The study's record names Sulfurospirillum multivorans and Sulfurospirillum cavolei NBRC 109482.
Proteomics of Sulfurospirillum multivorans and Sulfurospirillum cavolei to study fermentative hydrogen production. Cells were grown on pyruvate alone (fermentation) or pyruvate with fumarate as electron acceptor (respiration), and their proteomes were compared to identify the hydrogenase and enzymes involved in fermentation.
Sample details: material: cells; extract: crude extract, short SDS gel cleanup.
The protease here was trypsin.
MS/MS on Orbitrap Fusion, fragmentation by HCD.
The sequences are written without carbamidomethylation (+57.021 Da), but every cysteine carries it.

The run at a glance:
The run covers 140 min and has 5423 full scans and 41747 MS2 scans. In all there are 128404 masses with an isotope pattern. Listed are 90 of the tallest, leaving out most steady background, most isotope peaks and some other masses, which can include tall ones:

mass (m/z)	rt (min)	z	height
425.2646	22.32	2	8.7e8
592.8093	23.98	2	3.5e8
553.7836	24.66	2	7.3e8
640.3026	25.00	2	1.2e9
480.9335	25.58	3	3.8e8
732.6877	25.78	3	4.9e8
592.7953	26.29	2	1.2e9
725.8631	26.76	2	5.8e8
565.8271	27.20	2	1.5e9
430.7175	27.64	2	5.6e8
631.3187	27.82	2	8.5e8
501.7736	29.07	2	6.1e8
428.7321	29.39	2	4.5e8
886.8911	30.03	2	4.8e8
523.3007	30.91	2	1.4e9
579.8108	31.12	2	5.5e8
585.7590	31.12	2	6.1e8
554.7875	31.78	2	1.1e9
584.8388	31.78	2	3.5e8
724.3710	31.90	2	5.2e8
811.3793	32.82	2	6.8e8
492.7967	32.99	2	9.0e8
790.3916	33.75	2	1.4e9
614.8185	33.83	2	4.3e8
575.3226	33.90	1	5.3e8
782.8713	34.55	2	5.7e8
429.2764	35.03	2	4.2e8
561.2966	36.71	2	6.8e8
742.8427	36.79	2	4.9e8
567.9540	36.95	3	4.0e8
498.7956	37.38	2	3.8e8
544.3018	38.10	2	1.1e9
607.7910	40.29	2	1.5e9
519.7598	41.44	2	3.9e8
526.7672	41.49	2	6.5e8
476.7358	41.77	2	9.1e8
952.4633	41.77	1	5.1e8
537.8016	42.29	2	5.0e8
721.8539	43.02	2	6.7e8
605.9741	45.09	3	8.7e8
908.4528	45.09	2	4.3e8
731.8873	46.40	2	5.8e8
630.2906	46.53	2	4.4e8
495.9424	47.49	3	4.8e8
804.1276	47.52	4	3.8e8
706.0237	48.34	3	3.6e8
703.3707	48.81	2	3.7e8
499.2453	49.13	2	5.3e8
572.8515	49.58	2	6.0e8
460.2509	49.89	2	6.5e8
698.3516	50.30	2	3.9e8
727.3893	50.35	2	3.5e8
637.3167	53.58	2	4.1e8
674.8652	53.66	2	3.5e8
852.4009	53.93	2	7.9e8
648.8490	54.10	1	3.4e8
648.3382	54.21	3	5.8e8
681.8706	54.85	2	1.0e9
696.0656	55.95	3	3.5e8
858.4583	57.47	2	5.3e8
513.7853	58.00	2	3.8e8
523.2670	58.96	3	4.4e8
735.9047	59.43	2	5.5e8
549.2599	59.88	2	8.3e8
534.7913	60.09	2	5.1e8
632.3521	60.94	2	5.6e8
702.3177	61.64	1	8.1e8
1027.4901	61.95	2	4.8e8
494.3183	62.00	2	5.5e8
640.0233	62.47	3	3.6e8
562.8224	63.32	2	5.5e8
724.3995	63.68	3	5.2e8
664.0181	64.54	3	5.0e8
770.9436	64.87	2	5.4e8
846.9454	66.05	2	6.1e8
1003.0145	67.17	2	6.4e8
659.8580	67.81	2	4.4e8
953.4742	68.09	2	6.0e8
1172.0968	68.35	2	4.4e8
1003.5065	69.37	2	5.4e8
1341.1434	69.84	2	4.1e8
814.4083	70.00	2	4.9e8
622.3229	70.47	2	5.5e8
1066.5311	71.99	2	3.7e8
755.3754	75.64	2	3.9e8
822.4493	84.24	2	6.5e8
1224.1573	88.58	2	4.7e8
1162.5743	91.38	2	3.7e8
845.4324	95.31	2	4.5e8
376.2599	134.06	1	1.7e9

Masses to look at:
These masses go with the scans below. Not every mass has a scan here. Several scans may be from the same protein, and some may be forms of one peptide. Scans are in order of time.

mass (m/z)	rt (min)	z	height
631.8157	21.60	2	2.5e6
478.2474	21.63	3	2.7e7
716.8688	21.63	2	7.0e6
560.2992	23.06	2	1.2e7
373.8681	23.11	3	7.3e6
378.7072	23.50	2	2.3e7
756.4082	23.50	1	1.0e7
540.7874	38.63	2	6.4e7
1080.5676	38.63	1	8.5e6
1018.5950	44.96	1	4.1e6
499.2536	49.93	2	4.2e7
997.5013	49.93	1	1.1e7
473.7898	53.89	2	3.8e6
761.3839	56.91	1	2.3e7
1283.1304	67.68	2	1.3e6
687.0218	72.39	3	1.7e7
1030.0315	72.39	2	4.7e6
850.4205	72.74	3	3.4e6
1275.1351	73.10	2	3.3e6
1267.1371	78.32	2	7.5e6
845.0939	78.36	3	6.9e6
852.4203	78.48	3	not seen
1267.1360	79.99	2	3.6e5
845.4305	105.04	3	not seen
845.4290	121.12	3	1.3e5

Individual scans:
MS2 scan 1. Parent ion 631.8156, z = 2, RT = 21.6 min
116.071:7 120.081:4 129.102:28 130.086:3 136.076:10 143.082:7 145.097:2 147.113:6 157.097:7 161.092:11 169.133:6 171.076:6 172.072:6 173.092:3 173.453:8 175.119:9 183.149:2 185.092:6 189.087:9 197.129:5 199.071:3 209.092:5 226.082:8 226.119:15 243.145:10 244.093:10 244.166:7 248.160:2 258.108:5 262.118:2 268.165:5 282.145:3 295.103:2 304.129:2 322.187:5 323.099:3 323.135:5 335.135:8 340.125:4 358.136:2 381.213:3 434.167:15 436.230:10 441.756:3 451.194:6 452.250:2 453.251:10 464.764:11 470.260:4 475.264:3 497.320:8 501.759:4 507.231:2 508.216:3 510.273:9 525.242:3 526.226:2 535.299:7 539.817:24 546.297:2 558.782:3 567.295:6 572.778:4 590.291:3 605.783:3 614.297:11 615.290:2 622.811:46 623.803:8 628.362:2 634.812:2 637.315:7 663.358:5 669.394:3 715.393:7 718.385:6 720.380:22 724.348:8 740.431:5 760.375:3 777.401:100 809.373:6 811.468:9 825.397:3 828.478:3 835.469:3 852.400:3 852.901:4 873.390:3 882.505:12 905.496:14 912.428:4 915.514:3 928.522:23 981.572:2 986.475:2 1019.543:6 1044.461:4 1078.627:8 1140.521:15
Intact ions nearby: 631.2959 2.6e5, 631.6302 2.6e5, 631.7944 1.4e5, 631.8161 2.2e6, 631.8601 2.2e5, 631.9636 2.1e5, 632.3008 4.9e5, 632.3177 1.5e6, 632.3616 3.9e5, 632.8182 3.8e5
Fragment annotation: 120.081 imm. F; 175.119 y(1); 226.082 b(2)-H2O; 243.145 int(KGG); 244.093 b(2); 322.187 y(2); 340.125 b(3)-H2O; 358.136 b(3); 436.230 y(3); 453.251 y(8)^2+; 501.759 y(9)-NH3^2+; 510.273 y(9)^2+; 525.242 b(5)-H2O; 526.226 b(5)-NH3; 535.299 y(4); 558.782 y(10)-NH3^2+; 567.295 y(10)^2+; 622.811 precursor-H2O^2+; 663.358 y(5); 720.380 y(6); 760.375 y(7)-NH3; 777.401 y(7); 905.496 y(8); 1019.543 y(9)
Candidates:
* ENNKGGQVNFR 0.99
Protein: Large ribosomal subunit protein uL1 (rplA, A0AA86ALK6)

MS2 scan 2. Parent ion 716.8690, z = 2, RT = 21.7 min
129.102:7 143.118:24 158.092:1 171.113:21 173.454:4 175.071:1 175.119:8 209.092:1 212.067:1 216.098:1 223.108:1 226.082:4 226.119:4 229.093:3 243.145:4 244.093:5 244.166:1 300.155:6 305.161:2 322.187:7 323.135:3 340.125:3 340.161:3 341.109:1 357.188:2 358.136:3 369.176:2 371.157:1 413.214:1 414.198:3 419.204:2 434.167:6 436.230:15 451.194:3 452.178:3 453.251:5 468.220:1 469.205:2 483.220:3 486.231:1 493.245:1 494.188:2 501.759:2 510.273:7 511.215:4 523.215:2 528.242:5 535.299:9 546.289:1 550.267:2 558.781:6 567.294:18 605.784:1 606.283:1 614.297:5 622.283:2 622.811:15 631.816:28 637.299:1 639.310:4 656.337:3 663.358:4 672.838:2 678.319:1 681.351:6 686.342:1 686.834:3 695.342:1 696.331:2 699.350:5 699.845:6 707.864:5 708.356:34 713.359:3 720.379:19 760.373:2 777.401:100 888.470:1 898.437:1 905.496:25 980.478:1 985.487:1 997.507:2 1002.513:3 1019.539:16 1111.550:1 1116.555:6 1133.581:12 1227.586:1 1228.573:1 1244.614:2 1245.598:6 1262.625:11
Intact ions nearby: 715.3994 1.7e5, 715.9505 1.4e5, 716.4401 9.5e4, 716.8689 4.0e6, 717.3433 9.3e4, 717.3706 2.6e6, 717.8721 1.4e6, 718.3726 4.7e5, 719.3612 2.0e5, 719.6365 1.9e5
Relative to scan 1, this peptide measures about 170.11 Da heavier. Recurring here: that scan's y(5), y(6), y(7), y(8), y(8)^2+, y(9), y(9)^2+ and y(10)^2+. Shifted by that mass: scan 1's b(2) to 414.198 (b(4) here), b(3) to 528.242 (b(5) here).
Fragment annotation: 143.118 a(2); 158.092 y(1)-NH3; 171.113 b(2); 175.119 y(1); 216.098 int(EN-CO); 226.082 int(EN-H2O); 229.093 int(NN); 243.145 int(NK); 244.093 int(EN); 300.155 b(3); 305.161 y(2)-NH3; 322.187 y(2); 340.125 int(ENN-H2O); 357.188 int(NNK); 358.136 int(ENN); 414.198 b(4); 419.204 y(3)-NH3; 436.230 y(3); 453.251 y(8)^2+; 486.231 int(ENNK); 501.759 y(9)-NH3^2+; 510.273 y(9)^2+; 511.215 b(5)-NH3; 528.242 b(5); 535.299 y(4); 558.781 y(10)-NH3^2+; 567.294 y(10)^2+; 622.811 y(11)-H2O^2+; 631.816 y(11)^2+; 639.310 b(6)-NH3; 656.337 b(6); 663.358 y(5); 672.838 y(12)-NH3^2+; 681.351 y(12)^2+; 695.342 b(7)-H2O; 696.331 b(7)-NH3; 707.864 precursor-H2O^2+; 708.356 precursor-NH3^2+; 713.359 b(7); 720.379 y(6); 760.373 y(7)-NH3; 777.401 y(7); 888.470 y(8)-NH3; 898.437 b(9); 905.496 y(8); 980.478 b(10)-NH3; 997.507 b(10); 1002.513 y(9)-NH3; 1019.539 y(9); 1111.550 b(11); 1116.555 y(10)-NH3; 1133.581 y(10); 1244.614 y(11)-H2O; 1245.598 y(11)-NH3; 1262.625 y(11)
Candidates:
* AVENNKGGQVNFR 0.99
Protein: Large ribosomal subunit protein uL1 (rplA, A0AA86ALK6)

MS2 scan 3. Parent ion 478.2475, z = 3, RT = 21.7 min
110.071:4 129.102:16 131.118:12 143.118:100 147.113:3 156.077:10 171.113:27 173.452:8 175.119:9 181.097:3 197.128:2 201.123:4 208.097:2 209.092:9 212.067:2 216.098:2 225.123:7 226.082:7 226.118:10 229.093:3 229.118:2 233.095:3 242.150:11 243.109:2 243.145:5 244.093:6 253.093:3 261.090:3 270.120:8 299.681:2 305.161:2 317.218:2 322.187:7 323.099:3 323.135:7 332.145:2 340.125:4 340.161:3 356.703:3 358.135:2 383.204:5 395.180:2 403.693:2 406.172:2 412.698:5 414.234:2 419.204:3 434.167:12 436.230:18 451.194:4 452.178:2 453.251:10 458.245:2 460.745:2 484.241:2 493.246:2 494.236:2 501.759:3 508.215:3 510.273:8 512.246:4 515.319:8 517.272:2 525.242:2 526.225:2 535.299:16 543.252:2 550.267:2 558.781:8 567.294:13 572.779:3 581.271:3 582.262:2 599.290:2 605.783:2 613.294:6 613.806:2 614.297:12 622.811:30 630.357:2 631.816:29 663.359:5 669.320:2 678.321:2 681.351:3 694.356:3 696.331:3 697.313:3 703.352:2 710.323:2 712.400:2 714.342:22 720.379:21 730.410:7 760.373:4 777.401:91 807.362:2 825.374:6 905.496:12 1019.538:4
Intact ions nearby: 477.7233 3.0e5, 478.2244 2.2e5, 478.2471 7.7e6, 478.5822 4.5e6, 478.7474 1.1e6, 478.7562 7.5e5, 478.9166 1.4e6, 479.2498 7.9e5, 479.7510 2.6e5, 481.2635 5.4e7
Same neutral mass as scan 2, in a different charge state and at about the same time. Recurring here: scan 2's y(7), y(8), y(8)^2+, y(9), y(9)^2+, y(10)^2+, y(11)^2+ and y(12)^2+.
Fragment annotation: 143.118 a(2); 171.113 b(2); 175.119 y(1); 201.123 int(VE-CO); 216.098 int(EN-CO); 226.082 int(EN-H2O); 229.093 int(NN); 229.118 int(VE); 243.109 int(GGQ); 243.145 int(NK); 244.093 int(EN); 305.161 y(2)-NH3; 322.187 y(2); 340.125 int(ENN-H2O); 358.135 int(ENN); 419.204 y(3)-NH3; 436.230 y(3); 453.251 y(8)^2+; 501.759 y(9)-NH3^2+; 510.273 y(9)^2+; 535.299 y(4); 558.781 y(10)-NH3^2+; 567.294 y(10)^2+; 622.811 y(11)-H2O^2+; 631.816 y(11)^2+; 663.359 y(5); 681.351 y(12)^2+; 696.331 b(7)-NH3; 703.352 y(6)-NH3; 720.379 y(6); 760.373 y(7)-NH3; 777.401 y(7); 905.496 y(8); 1019.538 y(9)
Candidates:
* AVENNKGGQVNFR 0.99
Protein: Large ribosomal subunit protein uL1 (rplA, A0AA86ALK6)

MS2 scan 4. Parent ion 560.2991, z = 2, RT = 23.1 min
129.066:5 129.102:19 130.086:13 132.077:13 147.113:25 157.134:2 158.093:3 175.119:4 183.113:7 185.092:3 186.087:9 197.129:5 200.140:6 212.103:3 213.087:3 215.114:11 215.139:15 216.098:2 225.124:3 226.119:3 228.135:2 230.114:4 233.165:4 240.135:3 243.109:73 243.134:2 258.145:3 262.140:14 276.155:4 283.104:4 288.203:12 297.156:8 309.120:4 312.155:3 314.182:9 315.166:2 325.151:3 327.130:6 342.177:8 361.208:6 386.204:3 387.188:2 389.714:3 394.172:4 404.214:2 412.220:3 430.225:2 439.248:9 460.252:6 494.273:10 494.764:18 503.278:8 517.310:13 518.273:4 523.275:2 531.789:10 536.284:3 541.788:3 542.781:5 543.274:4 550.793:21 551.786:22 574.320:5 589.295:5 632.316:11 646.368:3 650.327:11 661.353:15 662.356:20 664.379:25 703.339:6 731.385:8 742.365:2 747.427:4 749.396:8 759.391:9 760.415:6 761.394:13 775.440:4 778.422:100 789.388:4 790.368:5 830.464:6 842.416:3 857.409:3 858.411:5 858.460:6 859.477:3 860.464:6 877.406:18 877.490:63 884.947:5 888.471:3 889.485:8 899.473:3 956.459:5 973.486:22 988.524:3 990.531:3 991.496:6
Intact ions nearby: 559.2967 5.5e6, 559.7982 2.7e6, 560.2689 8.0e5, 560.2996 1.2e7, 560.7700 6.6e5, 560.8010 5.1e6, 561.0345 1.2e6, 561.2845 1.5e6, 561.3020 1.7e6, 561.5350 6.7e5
Fragment annotation: 129.102 y(1)-H2O; 130.086 y(1)-NH3; 147.113 y(1); 158.093 int(GQ-CO); 186.087 int(GQ); 200.140 int(QV-CO); 215.114 a(3); 228.135 int(QV); 243.109 b(3); 262.140 y(2); 314.182 a(4); 325.151 b(4)-NH3; 342.177 b(4); 361.208 y(3); 389.714 y(6)^2+; 439.248 y(7)^2+; 494.273 y(8)-H2O^2+; 494.764 y(8)-NH3^2+; 503.278 y(8)^2+; 517.310 y(4); 518.273 int(FRVD); 523.275 y(9)-NH3^2+; 531.789 y(9)^2+; 551.786 precursor-NH3^2+; 646.368 y(5)-H2O; 664.379 y(5); 742.365 b(7)-NH3; 759.391 b(7); 760.415 y(6)-H2O; 761.394 y(6)-NH3; 778.422 y(6); 830.464 a(8); 858.460 b(8); 859.477 y(7)-H2O; 860.464 y(7)-NH3; 877.490 y(7); 956.459 b(9)-NH3; 973.486 b(9); 988.524 y(8)-NH3
Candidates:
* GGQVNFRVDK 0.99
Protein: Large ribosomal subunit protein uL1 (rplA, A0AA86ALK6)

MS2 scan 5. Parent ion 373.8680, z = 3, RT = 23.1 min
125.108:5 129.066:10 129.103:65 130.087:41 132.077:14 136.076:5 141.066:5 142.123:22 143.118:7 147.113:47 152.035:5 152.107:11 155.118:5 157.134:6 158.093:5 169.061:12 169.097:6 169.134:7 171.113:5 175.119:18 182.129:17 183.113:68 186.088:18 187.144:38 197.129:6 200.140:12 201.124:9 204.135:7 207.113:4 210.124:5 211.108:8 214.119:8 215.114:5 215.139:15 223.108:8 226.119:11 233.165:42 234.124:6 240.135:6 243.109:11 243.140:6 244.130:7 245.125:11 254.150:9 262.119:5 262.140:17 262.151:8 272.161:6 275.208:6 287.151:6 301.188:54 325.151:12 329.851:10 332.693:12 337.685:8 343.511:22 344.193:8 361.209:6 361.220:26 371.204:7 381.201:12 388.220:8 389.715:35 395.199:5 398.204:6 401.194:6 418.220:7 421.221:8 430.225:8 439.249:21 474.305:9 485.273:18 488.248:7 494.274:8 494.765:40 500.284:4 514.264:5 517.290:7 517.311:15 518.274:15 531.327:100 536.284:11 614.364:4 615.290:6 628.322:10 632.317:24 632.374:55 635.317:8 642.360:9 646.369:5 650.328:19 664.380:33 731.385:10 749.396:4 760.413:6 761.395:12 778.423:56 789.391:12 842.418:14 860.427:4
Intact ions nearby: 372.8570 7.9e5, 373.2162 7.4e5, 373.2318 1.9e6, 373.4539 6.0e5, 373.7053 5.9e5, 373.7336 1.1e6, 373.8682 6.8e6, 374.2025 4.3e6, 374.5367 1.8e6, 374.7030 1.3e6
Same neutral mass as scan 4, in a different charge state and at about the same time. Recurring here: scan 4's y(1), y(2), y(3), y(4), y(5), y(6), y(6)^2+ and y(7)^2+.
Fragment annotation: 129.103 y(1)-H2O; 130.087 y(1)-NH3; 147.113 y(1); 215.114 a(3); 243.109 b(3); 244.130 y(2)-H2O; 262.140 y(2); 325.151 b(4)-NH3; 332.693 y(5)^2+; 361.209 y(3); 371.204 int(RVD); 381.201 y(6)-NH3^2+; 389.715 y(6)^2+; 418.220 int(NFR); 421.221 b(8)-NH3^2+; 439.249 y(7)^2+; 494.274 y(8)-H2O^2+; 494.765 y(8)-NH3^2+; 500.284 y(4)-NH3; 517.290 int(VNFR); 517.311 y(4); 518.274 int(FRVD); 646.369 y(5)-H2O; 664.380 y(5); 760.413 y(6)-H2O; 761.395 y(6)-NH3; 778.423 y(6)
Candidates:
* GGQVNFRVDK 0.98
Protein: Large ribosomal subunit protein uL1 (rplA, A0AA86ALK6)

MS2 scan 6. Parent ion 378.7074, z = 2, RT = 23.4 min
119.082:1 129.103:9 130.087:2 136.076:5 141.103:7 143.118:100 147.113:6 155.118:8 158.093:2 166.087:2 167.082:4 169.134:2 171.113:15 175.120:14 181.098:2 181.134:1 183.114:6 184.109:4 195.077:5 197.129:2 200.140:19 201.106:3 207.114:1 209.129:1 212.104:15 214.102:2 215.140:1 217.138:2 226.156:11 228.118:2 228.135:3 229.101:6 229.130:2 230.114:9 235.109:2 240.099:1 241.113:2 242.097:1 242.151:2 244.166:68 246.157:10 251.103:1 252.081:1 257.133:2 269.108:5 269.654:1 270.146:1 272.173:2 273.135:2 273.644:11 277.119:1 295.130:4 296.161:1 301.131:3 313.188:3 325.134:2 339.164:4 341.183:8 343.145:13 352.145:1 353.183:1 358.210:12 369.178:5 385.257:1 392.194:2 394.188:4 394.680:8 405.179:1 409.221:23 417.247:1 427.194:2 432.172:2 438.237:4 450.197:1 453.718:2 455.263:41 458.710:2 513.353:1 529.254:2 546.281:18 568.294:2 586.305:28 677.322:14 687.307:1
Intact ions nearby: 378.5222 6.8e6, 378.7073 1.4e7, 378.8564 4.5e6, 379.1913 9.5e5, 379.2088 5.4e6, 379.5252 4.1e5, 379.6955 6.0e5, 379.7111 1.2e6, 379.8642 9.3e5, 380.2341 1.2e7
Fragment annotation: 129.103 y(1)-H2O; 130.087 y(1)-NH3; 143.118 a(2); 147.113 y(1); 171.113 b(2); 184.109 int(PN-CO); 201.106 int(MP-CO); 212.104 int(PN); 226.156 y(2)-H2O; 228.135 y(4)^2+; 229.101 int(MP); 244.166 y(2); 341.183 y(3)-NH3; 343.145 int(MPN); 358.210 y(3); 438.237 y(4)-NH3; 455.263 y(4); 586.305 y(5)
Candidates:
* GIMPNPK 0.99
Protein: Large ribosomal subunit protein uL1 (rplA, A0AA86ALK6)

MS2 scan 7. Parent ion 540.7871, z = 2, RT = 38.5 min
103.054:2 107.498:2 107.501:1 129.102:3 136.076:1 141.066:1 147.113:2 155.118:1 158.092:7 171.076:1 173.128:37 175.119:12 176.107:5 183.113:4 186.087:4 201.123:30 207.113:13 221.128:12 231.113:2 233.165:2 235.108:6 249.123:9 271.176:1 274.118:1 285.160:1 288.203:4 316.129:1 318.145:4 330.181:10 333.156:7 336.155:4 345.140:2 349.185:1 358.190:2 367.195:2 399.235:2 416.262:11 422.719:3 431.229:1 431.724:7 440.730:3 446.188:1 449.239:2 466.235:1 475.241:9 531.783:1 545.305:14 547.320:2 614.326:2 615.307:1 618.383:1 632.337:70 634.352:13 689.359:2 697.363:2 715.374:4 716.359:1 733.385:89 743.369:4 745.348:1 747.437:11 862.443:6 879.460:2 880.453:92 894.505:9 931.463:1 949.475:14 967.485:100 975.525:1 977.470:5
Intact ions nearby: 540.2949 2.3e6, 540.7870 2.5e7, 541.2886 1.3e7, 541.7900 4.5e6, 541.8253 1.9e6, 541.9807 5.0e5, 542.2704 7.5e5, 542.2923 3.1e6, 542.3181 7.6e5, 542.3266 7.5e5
Fragment annotation: 158.092 y(1)-NH3; 173.128 a(2); 175.119 y(1); 183.113 b(2)-H2O; 201.123 b(2); 207.113 int(SF-CO); 221.128 int(FT-CO); 231.113 int(FT-H2O); 235.108 int(SF); 249.123 int(FT); 271.176 y(2)-NH3; 288.203 y(2); 318.145 int(SFT-H2O); 330.181 b(3)-H2O; 336.155 int(SFT); 345.140 int(SEQ); 358.190 y(6)-H2O^2+; 367.195 y(6)^2+; 399.235 y(3)-NH3; 416.262 y(3); 431.229 b(4)-H2O; 431.724 y(7)-H2O^2+; 440.730 y(7)^2+; 446.188 int(TSEQ); 449.239 b(4); 475.241 y(8)-H2O^2+; 531.783 precursor-H2O^2+; 545.305 y(4); 614.326 y(5)-H2O; 615.307 y(5)-NH3; 632.337 y(5); 715.374 y(6)-H2O; 716.359 y(6)-NH3; 733.385 y(6); 862.443 y(7)-H2O; 880.453 y(7); 949.475 y(8)-H2O; 967.485 y(8)
Candidates:
* ISFTSEQIR 0.99
Protein: Large ribosomal subunit protein uL1 (rplA, A0AA86ALK6)
Another precursor seems to contribute: NAFISSSVVR [z=2] - 186.087 b(2); 333.156 b(3); 547.320 y(5); 634.352 y(6); 747.437 y(7); 894.505 y(8)

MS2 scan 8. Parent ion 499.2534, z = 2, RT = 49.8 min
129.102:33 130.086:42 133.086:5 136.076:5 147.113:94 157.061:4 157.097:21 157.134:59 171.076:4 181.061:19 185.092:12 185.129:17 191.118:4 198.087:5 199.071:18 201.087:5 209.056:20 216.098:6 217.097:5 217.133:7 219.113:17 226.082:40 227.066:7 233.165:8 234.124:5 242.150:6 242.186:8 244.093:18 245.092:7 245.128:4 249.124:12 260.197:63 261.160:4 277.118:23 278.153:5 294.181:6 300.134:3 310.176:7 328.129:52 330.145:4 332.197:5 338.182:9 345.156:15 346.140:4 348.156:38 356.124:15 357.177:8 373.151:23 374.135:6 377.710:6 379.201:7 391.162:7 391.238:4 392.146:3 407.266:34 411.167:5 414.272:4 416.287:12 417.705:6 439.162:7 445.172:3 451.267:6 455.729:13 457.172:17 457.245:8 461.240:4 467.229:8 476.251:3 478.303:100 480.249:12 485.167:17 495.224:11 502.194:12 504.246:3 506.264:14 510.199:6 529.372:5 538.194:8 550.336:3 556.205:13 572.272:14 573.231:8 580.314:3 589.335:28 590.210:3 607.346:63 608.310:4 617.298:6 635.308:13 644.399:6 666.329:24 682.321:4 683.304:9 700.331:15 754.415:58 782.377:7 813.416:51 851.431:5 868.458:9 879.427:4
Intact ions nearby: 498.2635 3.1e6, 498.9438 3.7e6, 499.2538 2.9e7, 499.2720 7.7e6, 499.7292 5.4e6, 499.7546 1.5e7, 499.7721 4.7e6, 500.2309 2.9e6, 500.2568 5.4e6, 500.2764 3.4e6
Fragment annotation: 129.102 y(1)-H2O; 130.086 y(1)-NH3; 147.113 y(1); 191.118 int(AF-CO); 201.087 int(EA); 216.098 a(2); 219.113 int(AF); 226.082 b(2)-H2O; 227.066 b(2)-NH3; 233.165 int(FI-CO); 242.186 y(2)-H2O; 244.093 b(2); 249.124 int(FE-CO); 260.197 y(2); 261.160 int(FI); 277.118 int(FE); 330.145 int(FEA-H2O); 332.197 int(AFI); 348.156 int(FEA); 373.151 b(3)-H2O; 374.135 b(3)-NH3; 377.710 y(6)^2+; 391.162 b(3); 407.266 y(3); 461.240 int(EAFI); 478.303 y(4); 495.224 int(FEAF); 502.194 b(4)-H2O; 573.231 b(5)-H2O; 589.335 y(5)-H2O; 607.346 y(5); 754.415 y(6); 851.431 y(7)-NH3; 868.458 y(7)
Candidates:
* ENFEAFIK 0.99
Protein: Large ribosomal subunit protein uL1 (rplA, A0AA86ALK6)
Another precursor seems to contribute: AILQDFYK [z=2] - 185.129 b(2); 310.176 y(2); 457.245 y(3); 572.272 y(4); 700.331 y(5); 813.416 y(6)

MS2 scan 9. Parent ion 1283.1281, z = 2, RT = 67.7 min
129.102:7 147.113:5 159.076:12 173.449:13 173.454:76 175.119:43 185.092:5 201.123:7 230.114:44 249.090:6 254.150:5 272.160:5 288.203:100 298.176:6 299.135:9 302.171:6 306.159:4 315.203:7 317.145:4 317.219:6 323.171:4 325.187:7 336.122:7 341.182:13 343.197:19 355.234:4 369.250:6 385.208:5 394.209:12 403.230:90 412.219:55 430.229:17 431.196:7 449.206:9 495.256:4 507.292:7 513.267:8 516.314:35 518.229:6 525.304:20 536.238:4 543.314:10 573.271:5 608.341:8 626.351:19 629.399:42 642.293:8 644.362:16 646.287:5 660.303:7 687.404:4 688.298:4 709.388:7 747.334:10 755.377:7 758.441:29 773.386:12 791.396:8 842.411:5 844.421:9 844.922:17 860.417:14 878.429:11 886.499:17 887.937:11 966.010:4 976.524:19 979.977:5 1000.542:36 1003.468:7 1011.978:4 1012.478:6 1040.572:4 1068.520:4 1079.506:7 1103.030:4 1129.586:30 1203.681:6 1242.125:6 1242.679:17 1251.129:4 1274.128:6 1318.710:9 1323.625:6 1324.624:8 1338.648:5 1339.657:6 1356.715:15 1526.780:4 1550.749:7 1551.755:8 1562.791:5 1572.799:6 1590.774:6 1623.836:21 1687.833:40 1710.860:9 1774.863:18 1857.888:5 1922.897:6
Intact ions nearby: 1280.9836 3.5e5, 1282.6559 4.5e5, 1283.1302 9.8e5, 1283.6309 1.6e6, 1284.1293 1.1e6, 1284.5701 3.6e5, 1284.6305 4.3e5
Fragment annotation: 159.076 b(2); 175.119 y(1); 185.092 int(SP); 201.123 int(LS); 230.114 b(3); 249.090 int(TM[+15.9949]); 254.150 int(ALS-H2O); 272.160 int(ALS); 288.203 y(2); 302.171 int(SLT); 315.203 a(4); 325.187 b(4)-H2O; 336.122 int(TM[+15.9949]S); 343.197 b(4); 403.230 y(3); 412.219 b(5)-H2O; 430.229 b(5); 449.206 int(SLTM[+15.9949]); 516.314 y(4); 525.304 b(6)-H2O; 543.314 b(6); 626.351 b(7)-H2O; 629.399 y(5); 644.362 b(7); 688.298 int(PSM[+15.9949]NLE); 758.441 y(6); 773.386 b(8)-H2O; 791.396 b(8); 844.421 y(14)^2+; 844.922 y(14)^2+ iso1; 860.417 b(9)-H2O; 878.429 b(9); 886.499 y(7); 887.937 y(15)^2+; 979.977 y(17)-CH4SO^2+; 1000.542 y(8); 1003.468 y(17)-NH3^2+; 1011.978 y(17)^2+; 1012.478 y(17)^2+ iso1; 1068.520 y(18)^2+; 1103.030 y(19)-H2O^2+; 1129.586 y(9); 1242.679 y(10); 1251.129 precursor-CH4SO^2+; 1274.128 precursor-H2O^2+; 1356.715 y(11); 1526.780 y(13)-CH4SO; 1590.774 y(13); 1623.836 y(14)-CH4SO; 1687.833 y(14); 1710.860 y(15)-CH4SO; 1774.863 y(15)
Candidates:
* SAALSLTM[+15.9949]SPSM[+15.9949]NLENQELIDLR 0.99
Protein: Large ribosomal subunit protein uL1 (rplA, A0AA86ALK6)

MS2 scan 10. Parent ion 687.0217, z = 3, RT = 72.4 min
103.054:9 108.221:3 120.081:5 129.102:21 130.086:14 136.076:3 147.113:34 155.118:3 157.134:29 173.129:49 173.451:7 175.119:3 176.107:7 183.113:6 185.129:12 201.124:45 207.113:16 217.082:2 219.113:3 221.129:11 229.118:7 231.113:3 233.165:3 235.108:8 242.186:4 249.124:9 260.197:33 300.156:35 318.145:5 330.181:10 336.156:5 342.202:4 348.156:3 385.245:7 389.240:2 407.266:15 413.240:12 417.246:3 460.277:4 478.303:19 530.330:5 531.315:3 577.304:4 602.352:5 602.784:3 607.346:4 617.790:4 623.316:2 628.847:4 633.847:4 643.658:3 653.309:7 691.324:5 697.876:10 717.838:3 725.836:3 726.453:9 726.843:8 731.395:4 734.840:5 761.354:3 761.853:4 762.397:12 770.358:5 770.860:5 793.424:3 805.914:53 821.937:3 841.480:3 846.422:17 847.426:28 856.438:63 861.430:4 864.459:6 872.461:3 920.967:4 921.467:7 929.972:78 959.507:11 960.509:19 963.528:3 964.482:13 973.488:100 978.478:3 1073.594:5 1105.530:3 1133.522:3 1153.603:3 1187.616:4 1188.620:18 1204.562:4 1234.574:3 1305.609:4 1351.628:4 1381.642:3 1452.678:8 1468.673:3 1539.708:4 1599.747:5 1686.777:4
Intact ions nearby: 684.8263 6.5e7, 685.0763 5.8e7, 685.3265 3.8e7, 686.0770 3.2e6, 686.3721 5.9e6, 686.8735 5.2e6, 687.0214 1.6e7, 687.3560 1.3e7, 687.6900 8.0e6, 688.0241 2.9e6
Compared with scan 7, this peptide measures about 978.48 Da heavier. Shared peaks include that scan's b(2). Moved by the same mass, divided by the ion's charge: scan 7's y(1) to 1153.603 (y(9) here), y(6)^2+ to 856.438 (y(14)^2+ here), y(7)^2+ to 929.972 (y(15)^2+ here).
Fragment annotation: 120.081 imm. F; 129.102 y(1)-H2O; 130.086 y(1)-NH3; 147.113 y(1); 173.129 a(2); 183.113 b(2)-H2O; 201.124 b(2); 207.113 int(SF-CO); 217.082 int(SE); 219.113 int(AF); 221.129 int(FT-CO); 231.113 int(FT-H2O); 235.108 int(SF); 242.186 y(2)-H2O; 249.124 int(FT); 260.197 y(2); 318.145 int(SFT-H2O); 330.181 b(3)-H2O; 336.156 int(SFT); 348.156 int(FEA); 407.266 y(3); 478.303 y(4); 577.304 y(9)^2+; 607.346 y(5); 633.847 y(10)^2+; 697.876 y(11)^2+; 762.397 y(12)^2+; 805.914 y(13)^2+; 847.426 y(14)-H2O^2+; 856.438 y(14)^2+; 920.967 y(15)-H2O^2+; 921.467 y(15)-NH3^2+; 929.972 y(15)^2+; 964.482 y(16)-H2O^2+; 973.488 y(16)^2+; 1153.603 y(9)
Candidates:
* ISFTSEQIRENFEAFIK 0.99
Protein: Large ribosomal subunit protein uL1 (rplA, A0AA86ALK6)
Another precursor seems to contribute: AIDLIDEAAAELK [z=2] - 185.129 b(2); 300.156 b(3); 389.240 y(3); 413.240 b(4); 460.277 y(4); 531.315 y(5); 602.352 y(6); 731.395 y(7); 846.422 y(8); 959.507 y(9); 1187.616 y(11)

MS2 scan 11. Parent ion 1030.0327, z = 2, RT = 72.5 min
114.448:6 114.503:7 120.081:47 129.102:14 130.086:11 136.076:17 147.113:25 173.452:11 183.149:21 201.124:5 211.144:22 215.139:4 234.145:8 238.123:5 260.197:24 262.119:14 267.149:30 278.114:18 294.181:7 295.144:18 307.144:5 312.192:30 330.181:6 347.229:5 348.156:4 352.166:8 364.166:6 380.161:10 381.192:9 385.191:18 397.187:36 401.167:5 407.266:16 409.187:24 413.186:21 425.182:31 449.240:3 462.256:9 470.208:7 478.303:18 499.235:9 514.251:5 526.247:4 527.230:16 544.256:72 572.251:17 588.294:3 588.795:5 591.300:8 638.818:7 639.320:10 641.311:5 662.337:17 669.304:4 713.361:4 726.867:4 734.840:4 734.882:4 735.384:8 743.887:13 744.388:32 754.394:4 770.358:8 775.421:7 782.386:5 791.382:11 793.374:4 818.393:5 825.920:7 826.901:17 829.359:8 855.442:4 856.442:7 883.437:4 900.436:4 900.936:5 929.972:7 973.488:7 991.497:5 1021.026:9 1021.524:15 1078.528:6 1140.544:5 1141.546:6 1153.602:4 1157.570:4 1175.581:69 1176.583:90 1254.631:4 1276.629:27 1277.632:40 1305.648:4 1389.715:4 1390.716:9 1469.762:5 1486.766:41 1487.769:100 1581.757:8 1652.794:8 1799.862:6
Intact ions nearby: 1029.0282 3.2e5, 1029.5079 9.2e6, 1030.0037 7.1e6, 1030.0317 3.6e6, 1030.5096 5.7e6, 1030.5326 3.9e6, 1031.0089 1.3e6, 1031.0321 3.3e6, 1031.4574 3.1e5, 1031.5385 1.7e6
The same neutral mass as scan 10, in a different charge state and at about the same time. Shared peaks include that scan's y(1), y(2), y(3), y(4), y(9), y(14)^2+, y(15)^2+ and y(16)^2+.
Fragment annotation: 120.081 imm. F; 129.102 y(1)-H2O; 130.086 y(1)-NH3; 147.113 y(1); 201.124 b(2); 260.197 y(2); 330.181 b(3)-H2O; 407.266 y(3); 449.240 b(4); 478.303 y(4); 726.867 b(12)^2+; 791.382 b(13)^2+; 793.374 b(7); 818.393 b(14)-NH3^2+; 826.901 b(14)^2+; 856.442 y(14)^2+; 900.436 b(15)^2+; 900.936 b(15)^2+ iso1; 929.972 y(15)^2+; 973.488 y(16)^2+; 1021.026 precursor-H2O^2+; 1021.524 precursor-NH3^2+; 1153.602 y(9); 1305.648 b(11); 1581.757 b(13); 1652.794 b(14); 1799.862 b(15)
Candidates:
* ISFTSEQIRENFEAFIK 0.99
Protein: Large ribosomal subunit protein uL1 (rplA, A0AA86ALK6)
Another precursor seems to contribute: FFGGYPITPSSEIAEDLSK [z=2] - 234.145 y(2); 295.144 b(2); 347.229 y(3); 352.166 b(3); 409.187 b(4); 462.256 y(4); 572.251 b(5); 591.300 y(5); 662.337 y(6); 669.304 b(6); 775.421 y(7); 782.386 b(7); 883.437 b(8); 991.497 y(9); 1078.528 y(10); 1175.581 y(11); 1276.629 y(12); 1389.715 y(13); 1486.766 y(14)

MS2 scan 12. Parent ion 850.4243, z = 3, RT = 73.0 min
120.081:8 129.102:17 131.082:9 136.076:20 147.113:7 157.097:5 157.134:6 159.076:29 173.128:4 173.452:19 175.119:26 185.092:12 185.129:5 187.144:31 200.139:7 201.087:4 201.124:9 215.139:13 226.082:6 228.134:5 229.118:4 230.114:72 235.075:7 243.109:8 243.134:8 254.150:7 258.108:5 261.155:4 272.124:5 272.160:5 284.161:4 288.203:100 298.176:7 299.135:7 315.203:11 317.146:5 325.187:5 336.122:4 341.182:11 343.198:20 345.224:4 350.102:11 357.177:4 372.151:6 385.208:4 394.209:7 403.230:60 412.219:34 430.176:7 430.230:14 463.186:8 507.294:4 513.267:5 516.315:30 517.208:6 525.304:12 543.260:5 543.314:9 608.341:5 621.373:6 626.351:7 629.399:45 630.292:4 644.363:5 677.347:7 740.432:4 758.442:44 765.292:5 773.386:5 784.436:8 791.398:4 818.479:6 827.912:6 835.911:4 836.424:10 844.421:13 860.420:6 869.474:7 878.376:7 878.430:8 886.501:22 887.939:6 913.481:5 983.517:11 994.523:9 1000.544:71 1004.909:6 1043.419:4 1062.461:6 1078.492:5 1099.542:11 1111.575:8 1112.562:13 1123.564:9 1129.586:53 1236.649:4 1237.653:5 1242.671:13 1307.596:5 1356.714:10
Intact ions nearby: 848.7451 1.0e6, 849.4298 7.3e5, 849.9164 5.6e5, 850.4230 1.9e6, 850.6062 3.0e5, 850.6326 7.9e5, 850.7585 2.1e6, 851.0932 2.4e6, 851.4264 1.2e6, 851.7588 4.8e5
Against scan 9, this peptide measures about 15.99 Da lighter. Shared peaks include that scan's y(4), y(5), y(6), y(7), y(8), y(9), y(10) and y(11). Moved by the same mass, divided by the ion's charge: that scan's y(14)^2+ to 836.424.
Fragment annotation: 131.082 a(2); 157.097 int(SP-CO); 157.134 int(AL-CO); 159.076 b(2); 173.128 int(LS-CO); 175.119 y(1); 185.092 int(SP); 185.129 int(AL); 187.144 int(LT-CO); 200.139 int(NL-CO); 201.124 int(LS); 215.139 int(LT); 228.134 int(NL); 229.118 int(ID); 230.114 b(3); 243.109 int(NQ); 243.134 int(LE); 254.150 int(ALS-H2O); 258.108 int(QE); 272.124 int(SPS); 272.160 int(ALS); 288.203 y(2); 315.203 y(5)^2+; 325.187 b(4)-H2O; 336.122 int(TM[+15.9949]S); 343.198 b(4); 357.177 int(NLE); 372.151 int(ENQ); 403.230 y(3); 412.219 b(5)-H2O; 430.176 int(PSMN); 430.230 b(5); 516.315 y(4); 525.304 b(6)-H2O; 543.260 int(PSMNL); 543.314 b(6); 626.351 b(7)-H2O; 629.399 y(5); 644.363 b(7); 740.432 y(6)-H2O; 758.442 y(6); 773.386 b(8)-H2O; 791.398 b(8); 827.912 y(14)-NH3^2+; 836.424 y(14)^2+; 844.421 precursor-H2O^3+; 860.420 b(9)-H2O; 869.474 y(7)-NH3; 878.430 b(9); 886.501 y(7); 983.517 y(8)-NH3; 1000.544 y(8); 1111.575 y(9)-H2O; 1112.562 y(9)-NH3; 1129.586 y(9); 1242.671 y(10); 1307.596 b(13); 1356.714 y(11)
Candidates:
* SAALSLTM[+15.9949]SPSMNLENQELIDLR 0.99
Protein: Large ribosomal subunit protein uL1 (rplA, A0AA86ALK6)
Another precursor seems to contribute: M[+15.9949]SDLLEGFLGTSVEGK [z=2] - 147.113 y(1); 235.075 b(2); 350.102 b(3); 463.186 b(4); 677.347 y(7); 994.523 y(10); 1123.564 y(11); 1236.649 y(12)

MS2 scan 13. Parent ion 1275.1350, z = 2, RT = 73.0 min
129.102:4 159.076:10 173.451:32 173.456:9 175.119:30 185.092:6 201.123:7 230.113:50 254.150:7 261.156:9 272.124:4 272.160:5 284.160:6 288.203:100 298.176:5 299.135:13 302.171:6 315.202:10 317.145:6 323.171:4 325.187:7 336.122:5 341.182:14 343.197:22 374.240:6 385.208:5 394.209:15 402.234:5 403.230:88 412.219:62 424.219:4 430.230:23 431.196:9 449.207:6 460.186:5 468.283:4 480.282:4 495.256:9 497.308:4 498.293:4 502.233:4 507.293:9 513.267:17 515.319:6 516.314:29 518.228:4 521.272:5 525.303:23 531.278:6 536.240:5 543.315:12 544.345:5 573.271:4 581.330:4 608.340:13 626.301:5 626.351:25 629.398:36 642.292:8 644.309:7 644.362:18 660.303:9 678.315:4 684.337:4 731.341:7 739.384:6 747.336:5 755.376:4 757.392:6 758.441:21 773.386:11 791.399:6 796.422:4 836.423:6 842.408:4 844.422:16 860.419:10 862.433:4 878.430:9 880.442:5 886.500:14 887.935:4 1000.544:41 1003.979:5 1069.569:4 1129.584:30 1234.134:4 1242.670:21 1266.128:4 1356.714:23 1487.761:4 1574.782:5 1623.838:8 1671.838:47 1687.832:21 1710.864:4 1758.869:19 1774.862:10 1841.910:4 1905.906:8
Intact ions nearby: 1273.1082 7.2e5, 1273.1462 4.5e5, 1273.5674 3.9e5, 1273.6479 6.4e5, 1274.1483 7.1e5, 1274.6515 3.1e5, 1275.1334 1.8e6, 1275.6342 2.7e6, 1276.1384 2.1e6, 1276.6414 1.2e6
The same neutral mass as scan 12, in a different charge state and at about the same time. Recurring here: that scan's y(5), y(6), y(7), y(8), y(9), y(10), y(11) and y(14)^2+.
Fragment annotation: 159.076 b(2); 175.119 y(1); 185.092 int(SP); 201.123 int(LS); 230.113 b(3); 254.150 int(ALS-H2O); 272.124 int(SPS); 272.160 int(ALS); 284.160 int(SLT-H2O); 288.203 y(2); 302.171 int(SLT); 315.202 a(4); 325.187 b(4)-H2O; 336.122 int(TM[+15.9949]S); 343.197 b(4); 402.234 a(5); 403.230 y(3); 412.219 b(5)-H2O; 430.230 b(5); 449.207 int(SLTM[+15.9949]); 515.319 a(6); 516.314 y(4); 525.303 b(6)-H2O; 543.315 b(6); 626.351 b(7)-H2O; 629.398 y(5); 644.362 b(7); 758.441 y(6); 773.386 b(8)-H2O; 791.399 b(8); 836.423 y(14)^2+; 860.419 b(9)-H2O; 878.430 b(9); 886.500 y(7); 1000.544 y(8); 1003.979 y(17)^2+; 1129.584 y(9); 1242.670 y(10); 1266.128 precursor-H2O^2+; 1356.714 y(11); 1487.761 y(12); 1574.782 y(13); 1671.838 y(14); 1758.869 y(15); 1841.910 y(16)-CH4SO; 1905.906 y(16)
Candidates:
* SAALSLTM[+15.9949]SPSMNLENQELIDLR 0.99
Protein: Large ribosomal subunit protein uL1 (rplA, A0AA86ALK6)

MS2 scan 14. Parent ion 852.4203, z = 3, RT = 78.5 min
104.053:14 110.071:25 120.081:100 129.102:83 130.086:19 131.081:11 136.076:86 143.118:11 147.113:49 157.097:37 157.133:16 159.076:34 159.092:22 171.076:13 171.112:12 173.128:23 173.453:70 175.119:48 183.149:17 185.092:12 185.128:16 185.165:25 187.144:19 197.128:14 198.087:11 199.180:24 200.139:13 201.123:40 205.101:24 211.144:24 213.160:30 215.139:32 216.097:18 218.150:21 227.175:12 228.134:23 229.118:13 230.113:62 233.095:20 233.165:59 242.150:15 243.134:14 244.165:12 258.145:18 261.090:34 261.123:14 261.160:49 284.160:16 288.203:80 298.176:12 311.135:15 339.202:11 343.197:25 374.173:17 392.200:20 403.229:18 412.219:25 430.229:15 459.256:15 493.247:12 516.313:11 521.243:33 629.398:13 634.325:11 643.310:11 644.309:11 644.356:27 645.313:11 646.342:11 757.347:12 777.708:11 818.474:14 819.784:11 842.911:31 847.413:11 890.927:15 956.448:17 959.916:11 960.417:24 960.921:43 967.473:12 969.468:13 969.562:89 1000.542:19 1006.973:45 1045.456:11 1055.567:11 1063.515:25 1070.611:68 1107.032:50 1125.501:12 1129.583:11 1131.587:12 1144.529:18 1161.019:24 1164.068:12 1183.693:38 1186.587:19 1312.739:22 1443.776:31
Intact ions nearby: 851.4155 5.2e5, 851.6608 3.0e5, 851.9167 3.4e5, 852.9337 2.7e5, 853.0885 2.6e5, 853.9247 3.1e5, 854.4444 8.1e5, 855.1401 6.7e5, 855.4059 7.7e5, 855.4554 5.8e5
Compared with scan 13, this peptide measures about 5.98 Da heavier. Shared peaks include that scan's b(5), b(7), y(1), y(2), y(3), y(4), y(5) and y(8). Moved by the same mass, divided by the ion's charge: that scan's y(17)^2+ to 1006.973.
Fragment annotation: 104.053 imm. M; 131.081 a(2); 159.076 b(2); 175.119 y(1); 230.113 b(3); 288.203 y(2); 343.197 b(4); 403.229 y(3); 412.219 b(5)-H2O; 430.229 b(5); 516.313 y(4); 629.398 y(5); 644.356 b(7); 847.413 y(14)^2+; 890.927 y(15)^2+; 956.448 y(16)^2+; 1000.542 y(8); 1006.973 y(17)^2+; 1063.515 y(18)^2+; 1107.032 y(19)^2+
Candidates:
* SAALSLTMSPSMNLENQELIDLR with a sodium ion in place of a proton (+21.982 Da) (unlocalised) 0.90
Protein: Large ribosomal subunit protein uL1 (rplA, A0AA86ALK6)

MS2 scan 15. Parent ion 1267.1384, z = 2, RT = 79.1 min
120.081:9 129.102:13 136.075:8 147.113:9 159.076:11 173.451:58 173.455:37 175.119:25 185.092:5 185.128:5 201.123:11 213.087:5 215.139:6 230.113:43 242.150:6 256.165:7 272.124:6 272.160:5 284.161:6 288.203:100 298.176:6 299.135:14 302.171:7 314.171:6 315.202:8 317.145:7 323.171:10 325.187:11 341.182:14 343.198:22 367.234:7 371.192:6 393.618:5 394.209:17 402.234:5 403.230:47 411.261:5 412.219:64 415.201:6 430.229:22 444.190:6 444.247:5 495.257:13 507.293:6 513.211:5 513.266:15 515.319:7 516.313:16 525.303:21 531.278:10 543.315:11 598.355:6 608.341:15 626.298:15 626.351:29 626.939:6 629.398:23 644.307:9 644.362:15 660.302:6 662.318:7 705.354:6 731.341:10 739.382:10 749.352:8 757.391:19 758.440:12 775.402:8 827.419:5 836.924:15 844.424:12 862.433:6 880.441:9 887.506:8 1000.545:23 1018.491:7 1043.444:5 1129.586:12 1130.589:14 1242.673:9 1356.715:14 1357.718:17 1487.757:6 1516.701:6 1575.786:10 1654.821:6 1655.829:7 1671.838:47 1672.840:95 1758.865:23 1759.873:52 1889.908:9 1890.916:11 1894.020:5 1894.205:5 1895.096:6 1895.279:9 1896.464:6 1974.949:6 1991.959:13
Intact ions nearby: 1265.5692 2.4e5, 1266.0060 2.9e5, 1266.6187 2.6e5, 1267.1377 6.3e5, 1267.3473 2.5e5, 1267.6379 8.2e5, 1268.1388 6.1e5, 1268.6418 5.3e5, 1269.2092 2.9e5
Against scan 12, the neutral mass is about 15.99 Da lighter. Recurring here: that scan's y(3), y(4), y(5), y(6), y(8), y(9), y(10) and y(11). Shifted by that mass: that scan's b(8) to 775.402, b(9) to 862.433.
Fragment annotation: 159.076 b(2); 175.119 y(1); 185.092 int(SP); 185.128 int(AL); 201.123 int(LS); 215.139 int(LT); 230.113 b(3); 256.165 int(AAL); 272.124 int(SPS); 272.160 int(ALS); 284.161 int(SLT-H2O); 288.203 y(2); 302.171 int(SLT); 315.202 a(4); 325.187 b(4)-H2O; 343.198 b(4); 371.192 int(QEL); 402.234 a(5); 403.230 y(3); 412.219 b(5)-H2O; 430.229 b(5); 515.319 a(6); 516.313 y(4); 525.303 b(6)-H2O; 543.315 b(6); 626.351 b(7)-H2O; 629.398 y(5); 644.362 b(7); 757.391 b(8)-H2O; 758.440 y(6); 775.402 b(8); 827.419 y(14)-H2O^2+; 844.424 b(9)-H2O; 862.433 b(9); 1000.545 y(8); 1129.586 y(9); 1130.589 y(9) iso1; 1242.673 y(10); 1356.715 y(11); 1357.718 y(11) iso1; 1487.757 y(12); 1516.701 b(15)-NH3; 1654.821 y(14)-NH3; 1655.829 y(14)-NH3 iso1; 1671.838 y(14); 1758.865 y(15); 1889.908 y(16); 1890.916 y(16) iso1
Candidates:
* SAALSLTMSPSMNLENQELIDLR 0.99
Protein: Large ribosomal subunit protein uL1 (rplA, A0AA86ALK6)

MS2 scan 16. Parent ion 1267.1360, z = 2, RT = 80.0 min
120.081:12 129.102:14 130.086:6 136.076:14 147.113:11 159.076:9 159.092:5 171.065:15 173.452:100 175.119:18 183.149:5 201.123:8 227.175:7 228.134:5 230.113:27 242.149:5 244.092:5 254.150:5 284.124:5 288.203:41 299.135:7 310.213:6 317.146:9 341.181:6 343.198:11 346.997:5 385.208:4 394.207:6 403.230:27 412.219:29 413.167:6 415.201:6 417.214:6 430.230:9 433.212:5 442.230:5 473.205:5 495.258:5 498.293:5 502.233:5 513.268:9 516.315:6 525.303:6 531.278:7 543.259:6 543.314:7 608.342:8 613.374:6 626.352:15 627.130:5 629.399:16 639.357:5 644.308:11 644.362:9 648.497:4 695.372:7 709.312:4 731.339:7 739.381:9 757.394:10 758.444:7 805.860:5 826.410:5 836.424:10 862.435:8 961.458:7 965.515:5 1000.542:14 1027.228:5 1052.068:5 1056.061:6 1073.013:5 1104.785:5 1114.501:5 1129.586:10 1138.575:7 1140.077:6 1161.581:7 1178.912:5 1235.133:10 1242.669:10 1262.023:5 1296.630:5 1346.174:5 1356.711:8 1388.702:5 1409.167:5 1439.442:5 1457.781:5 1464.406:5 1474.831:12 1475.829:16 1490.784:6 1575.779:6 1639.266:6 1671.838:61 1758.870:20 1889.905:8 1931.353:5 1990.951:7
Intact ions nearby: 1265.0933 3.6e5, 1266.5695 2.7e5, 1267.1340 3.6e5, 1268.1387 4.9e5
Same precursor as scan 15. Recurring here: that scan's y(6), y(8), y(9), y(10), y(11), y(14), y(15) and y(16).
Fragment annotation: 159.076 b(2); 175.119 y(1); 201.123 int(LS); 227.175 int(LI); 228.134 int(NL); 230.113 b(3); 244.092 int(EN); 288.203 y(2); 343.198 b(4); 403.230 y(3); 412.219 b(5)-H2O; 430.230 b(5); 433.212 int(SLTM); 516.315 y(4); 525.303 b(6)-H2O; 543.259 int(PSMNL); 543.314 b(6); 626.352 b(7)-H2O; 629.399 y(5); 644.362 b(7); 757.394 b(8)-H2O; 758.444 y(6); 836.424 y(14)^2+; 862.435 b(9); 1000.542 y(8); 1129.586 y(9); 1242.669 y(10); 1356.711 y(11); 1671.838 y(14); 1758.870 y(15); 1889.905 y(16); 1990.951 y(17)
Candidates:
* SAALSLTMSPSMNLENQELIDLR 0.99
Protein: Large ribosomal subunit protein uL1 (rplA, A0AA86ALK6)

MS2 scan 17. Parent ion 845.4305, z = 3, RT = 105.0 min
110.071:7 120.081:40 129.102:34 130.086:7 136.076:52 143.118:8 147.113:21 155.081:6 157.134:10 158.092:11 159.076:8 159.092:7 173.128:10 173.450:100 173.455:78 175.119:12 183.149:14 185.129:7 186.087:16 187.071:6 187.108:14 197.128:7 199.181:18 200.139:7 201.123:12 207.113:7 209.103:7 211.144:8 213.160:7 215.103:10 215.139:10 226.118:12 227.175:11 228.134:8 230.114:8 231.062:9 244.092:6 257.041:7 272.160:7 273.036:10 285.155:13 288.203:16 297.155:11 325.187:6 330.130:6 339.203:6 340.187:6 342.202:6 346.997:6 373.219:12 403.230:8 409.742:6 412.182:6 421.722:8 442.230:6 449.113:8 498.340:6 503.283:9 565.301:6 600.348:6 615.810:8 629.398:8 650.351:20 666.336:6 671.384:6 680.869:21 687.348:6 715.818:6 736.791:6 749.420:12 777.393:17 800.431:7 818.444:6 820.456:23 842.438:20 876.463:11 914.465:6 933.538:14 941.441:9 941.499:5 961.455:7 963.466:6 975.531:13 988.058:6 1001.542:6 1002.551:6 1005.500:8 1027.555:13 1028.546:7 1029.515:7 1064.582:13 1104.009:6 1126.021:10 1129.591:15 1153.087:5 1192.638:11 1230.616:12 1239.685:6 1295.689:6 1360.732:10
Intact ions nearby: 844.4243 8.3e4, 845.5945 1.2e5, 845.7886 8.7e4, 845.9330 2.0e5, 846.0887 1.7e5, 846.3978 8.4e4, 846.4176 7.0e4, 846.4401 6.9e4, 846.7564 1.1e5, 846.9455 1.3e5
Fragment annotation: 158.092 y(1)-NH3; 159.076 b(2); 175.119 y(1); 230.114 b(3); 288.203 y(2); 325.187 b(4)-H2O; 403.230 y(3); 565.301 y(9)^2+; 629.398 y(5); 1129.591 y(9)
Candidates:
* SAALSLTMSPSMNLENQELIDLR isolated at M+1 0.75
Protein: Large ribosomal subunit protein uL1 (rplA, A0AA86ALK6), if the peptide is right

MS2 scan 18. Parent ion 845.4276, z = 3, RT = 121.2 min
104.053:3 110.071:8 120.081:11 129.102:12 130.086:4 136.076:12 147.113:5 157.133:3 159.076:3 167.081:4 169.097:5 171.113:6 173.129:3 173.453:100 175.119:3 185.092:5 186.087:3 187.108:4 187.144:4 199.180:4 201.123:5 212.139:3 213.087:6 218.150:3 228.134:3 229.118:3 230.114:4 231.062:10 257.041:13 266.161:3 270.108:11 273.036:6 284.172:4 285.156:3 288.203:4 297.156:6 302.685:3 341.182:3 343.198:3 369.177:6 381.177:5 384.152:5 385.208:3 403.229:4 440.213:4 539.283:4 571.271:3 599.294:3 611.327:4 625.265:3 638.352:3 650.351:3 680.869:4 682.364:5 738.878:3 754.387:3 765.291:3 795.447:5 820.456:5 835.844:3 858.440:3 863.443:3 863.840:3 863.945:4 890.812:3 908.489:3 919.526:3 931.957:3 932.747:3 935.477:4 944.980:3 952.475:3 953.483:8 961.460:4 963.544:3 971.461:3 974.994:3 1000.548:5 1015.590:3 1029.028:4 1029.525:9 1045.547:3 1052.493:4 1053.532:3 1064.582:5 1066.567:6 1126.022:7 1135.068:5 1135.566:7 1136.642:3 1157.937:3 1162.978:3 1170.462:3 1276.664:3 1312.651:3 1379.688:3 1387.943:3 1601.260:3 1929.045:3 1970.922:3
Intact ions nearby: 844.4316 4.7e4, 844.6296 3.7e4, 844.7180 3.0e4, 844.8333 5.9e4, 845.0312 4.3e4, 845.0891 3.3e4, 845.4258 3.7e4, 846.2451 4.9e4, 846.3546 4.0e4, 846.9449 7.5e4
Fragment annotation: 104.053 imm. M; 159.076 b(2); 175.119 y(1); 230.114 b(3); 288.203 y(2); 343.198 b(4); 403.229 y(3); 1000.548 y(8)
Candidates:
* SAALSLTMSPSMNLENQELIDLR isolated at M+1 0.45
Protein: Large ribosomal subunit protein uL1 (rplA, A0AA86ALK6), if the peptide is right

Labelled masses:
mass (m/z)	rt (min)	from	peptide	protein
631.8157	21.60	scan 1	ENNKGGQVNFR	rplA
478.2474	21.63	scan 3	AVENNKGGQVNFR	rplA
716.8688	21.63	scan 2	AVENNKGGQVNFR	rplA
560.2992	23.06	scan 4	GGQVNFRVDK	rplA
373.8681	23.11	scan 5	GGQVNFRVDK	rplA
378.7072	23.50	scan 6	GIMPNPK	rplA
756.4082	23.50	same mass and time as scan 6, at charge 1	GIMPNPK	rplA
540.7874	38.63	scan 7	ISFTSEQIR	rplA
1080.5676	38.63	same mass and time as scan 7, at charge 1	ISFTSEQIR	rplA
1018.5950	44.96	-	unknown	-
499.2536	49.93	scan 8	ENFEAFIK	rplA
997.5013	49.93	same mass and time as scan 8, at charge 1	ENFEAFIK	rplA
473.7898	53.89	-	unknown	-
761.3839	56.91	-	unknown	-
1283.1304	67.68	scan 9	SAALSLTM[+15.9949]SPSM[+15.9949]NLENQELIDLR	rplA
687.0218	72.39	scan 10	ISFTSEQIRENFEAFIK	rplA
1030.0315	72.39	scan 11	ISFTSEQIRENFEAFIK	rplA
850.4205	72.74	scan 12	SAALSLTM[+15.9949]SPSMNLENQELIDLR	rplA
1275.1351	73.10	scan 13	SAALSLTM[+15.9949]SPSMNLENQELIDLR	rplA
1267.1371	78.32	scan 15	SAALSLTMSPSMNLENQELIDLR	rplA
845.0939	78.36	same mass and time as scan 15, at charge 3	SAALSLTMSPSMNLENQELIDLR	rplA
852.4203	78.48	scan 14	SAALSLTMSPSMNLENQELIDLR and a sodium ion in place of a proton (+21.982 Da), position not fixed by the fragments	rplA
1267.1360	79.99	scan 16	SAALSLTMSPSMNLENQELIDLR	rplA
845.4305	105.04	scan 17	SAALSLTMSPSMNLENQELIDLR isolated at M+1 (uncertain)	rplA, if the peptide is right
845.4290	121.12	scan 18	SAALSLTMSPSMNLENQELIDLR isolated at M+1 (only a guess)	rplA, if the peptide is right

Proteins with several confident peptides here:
- Scans 1, 2, 3, 4, 5, 6, 7, 8, 9, 10, 11, 12, 13, 14, 15 and 16: 8 peptides of Large ribosomal subunit protein uL1 (rplA, A0AA86ALK6). These scans cover residues 136-142, 153-168, 179-195 and 212-234 of its 234 residues. Scans 17 and 18 may belong here too.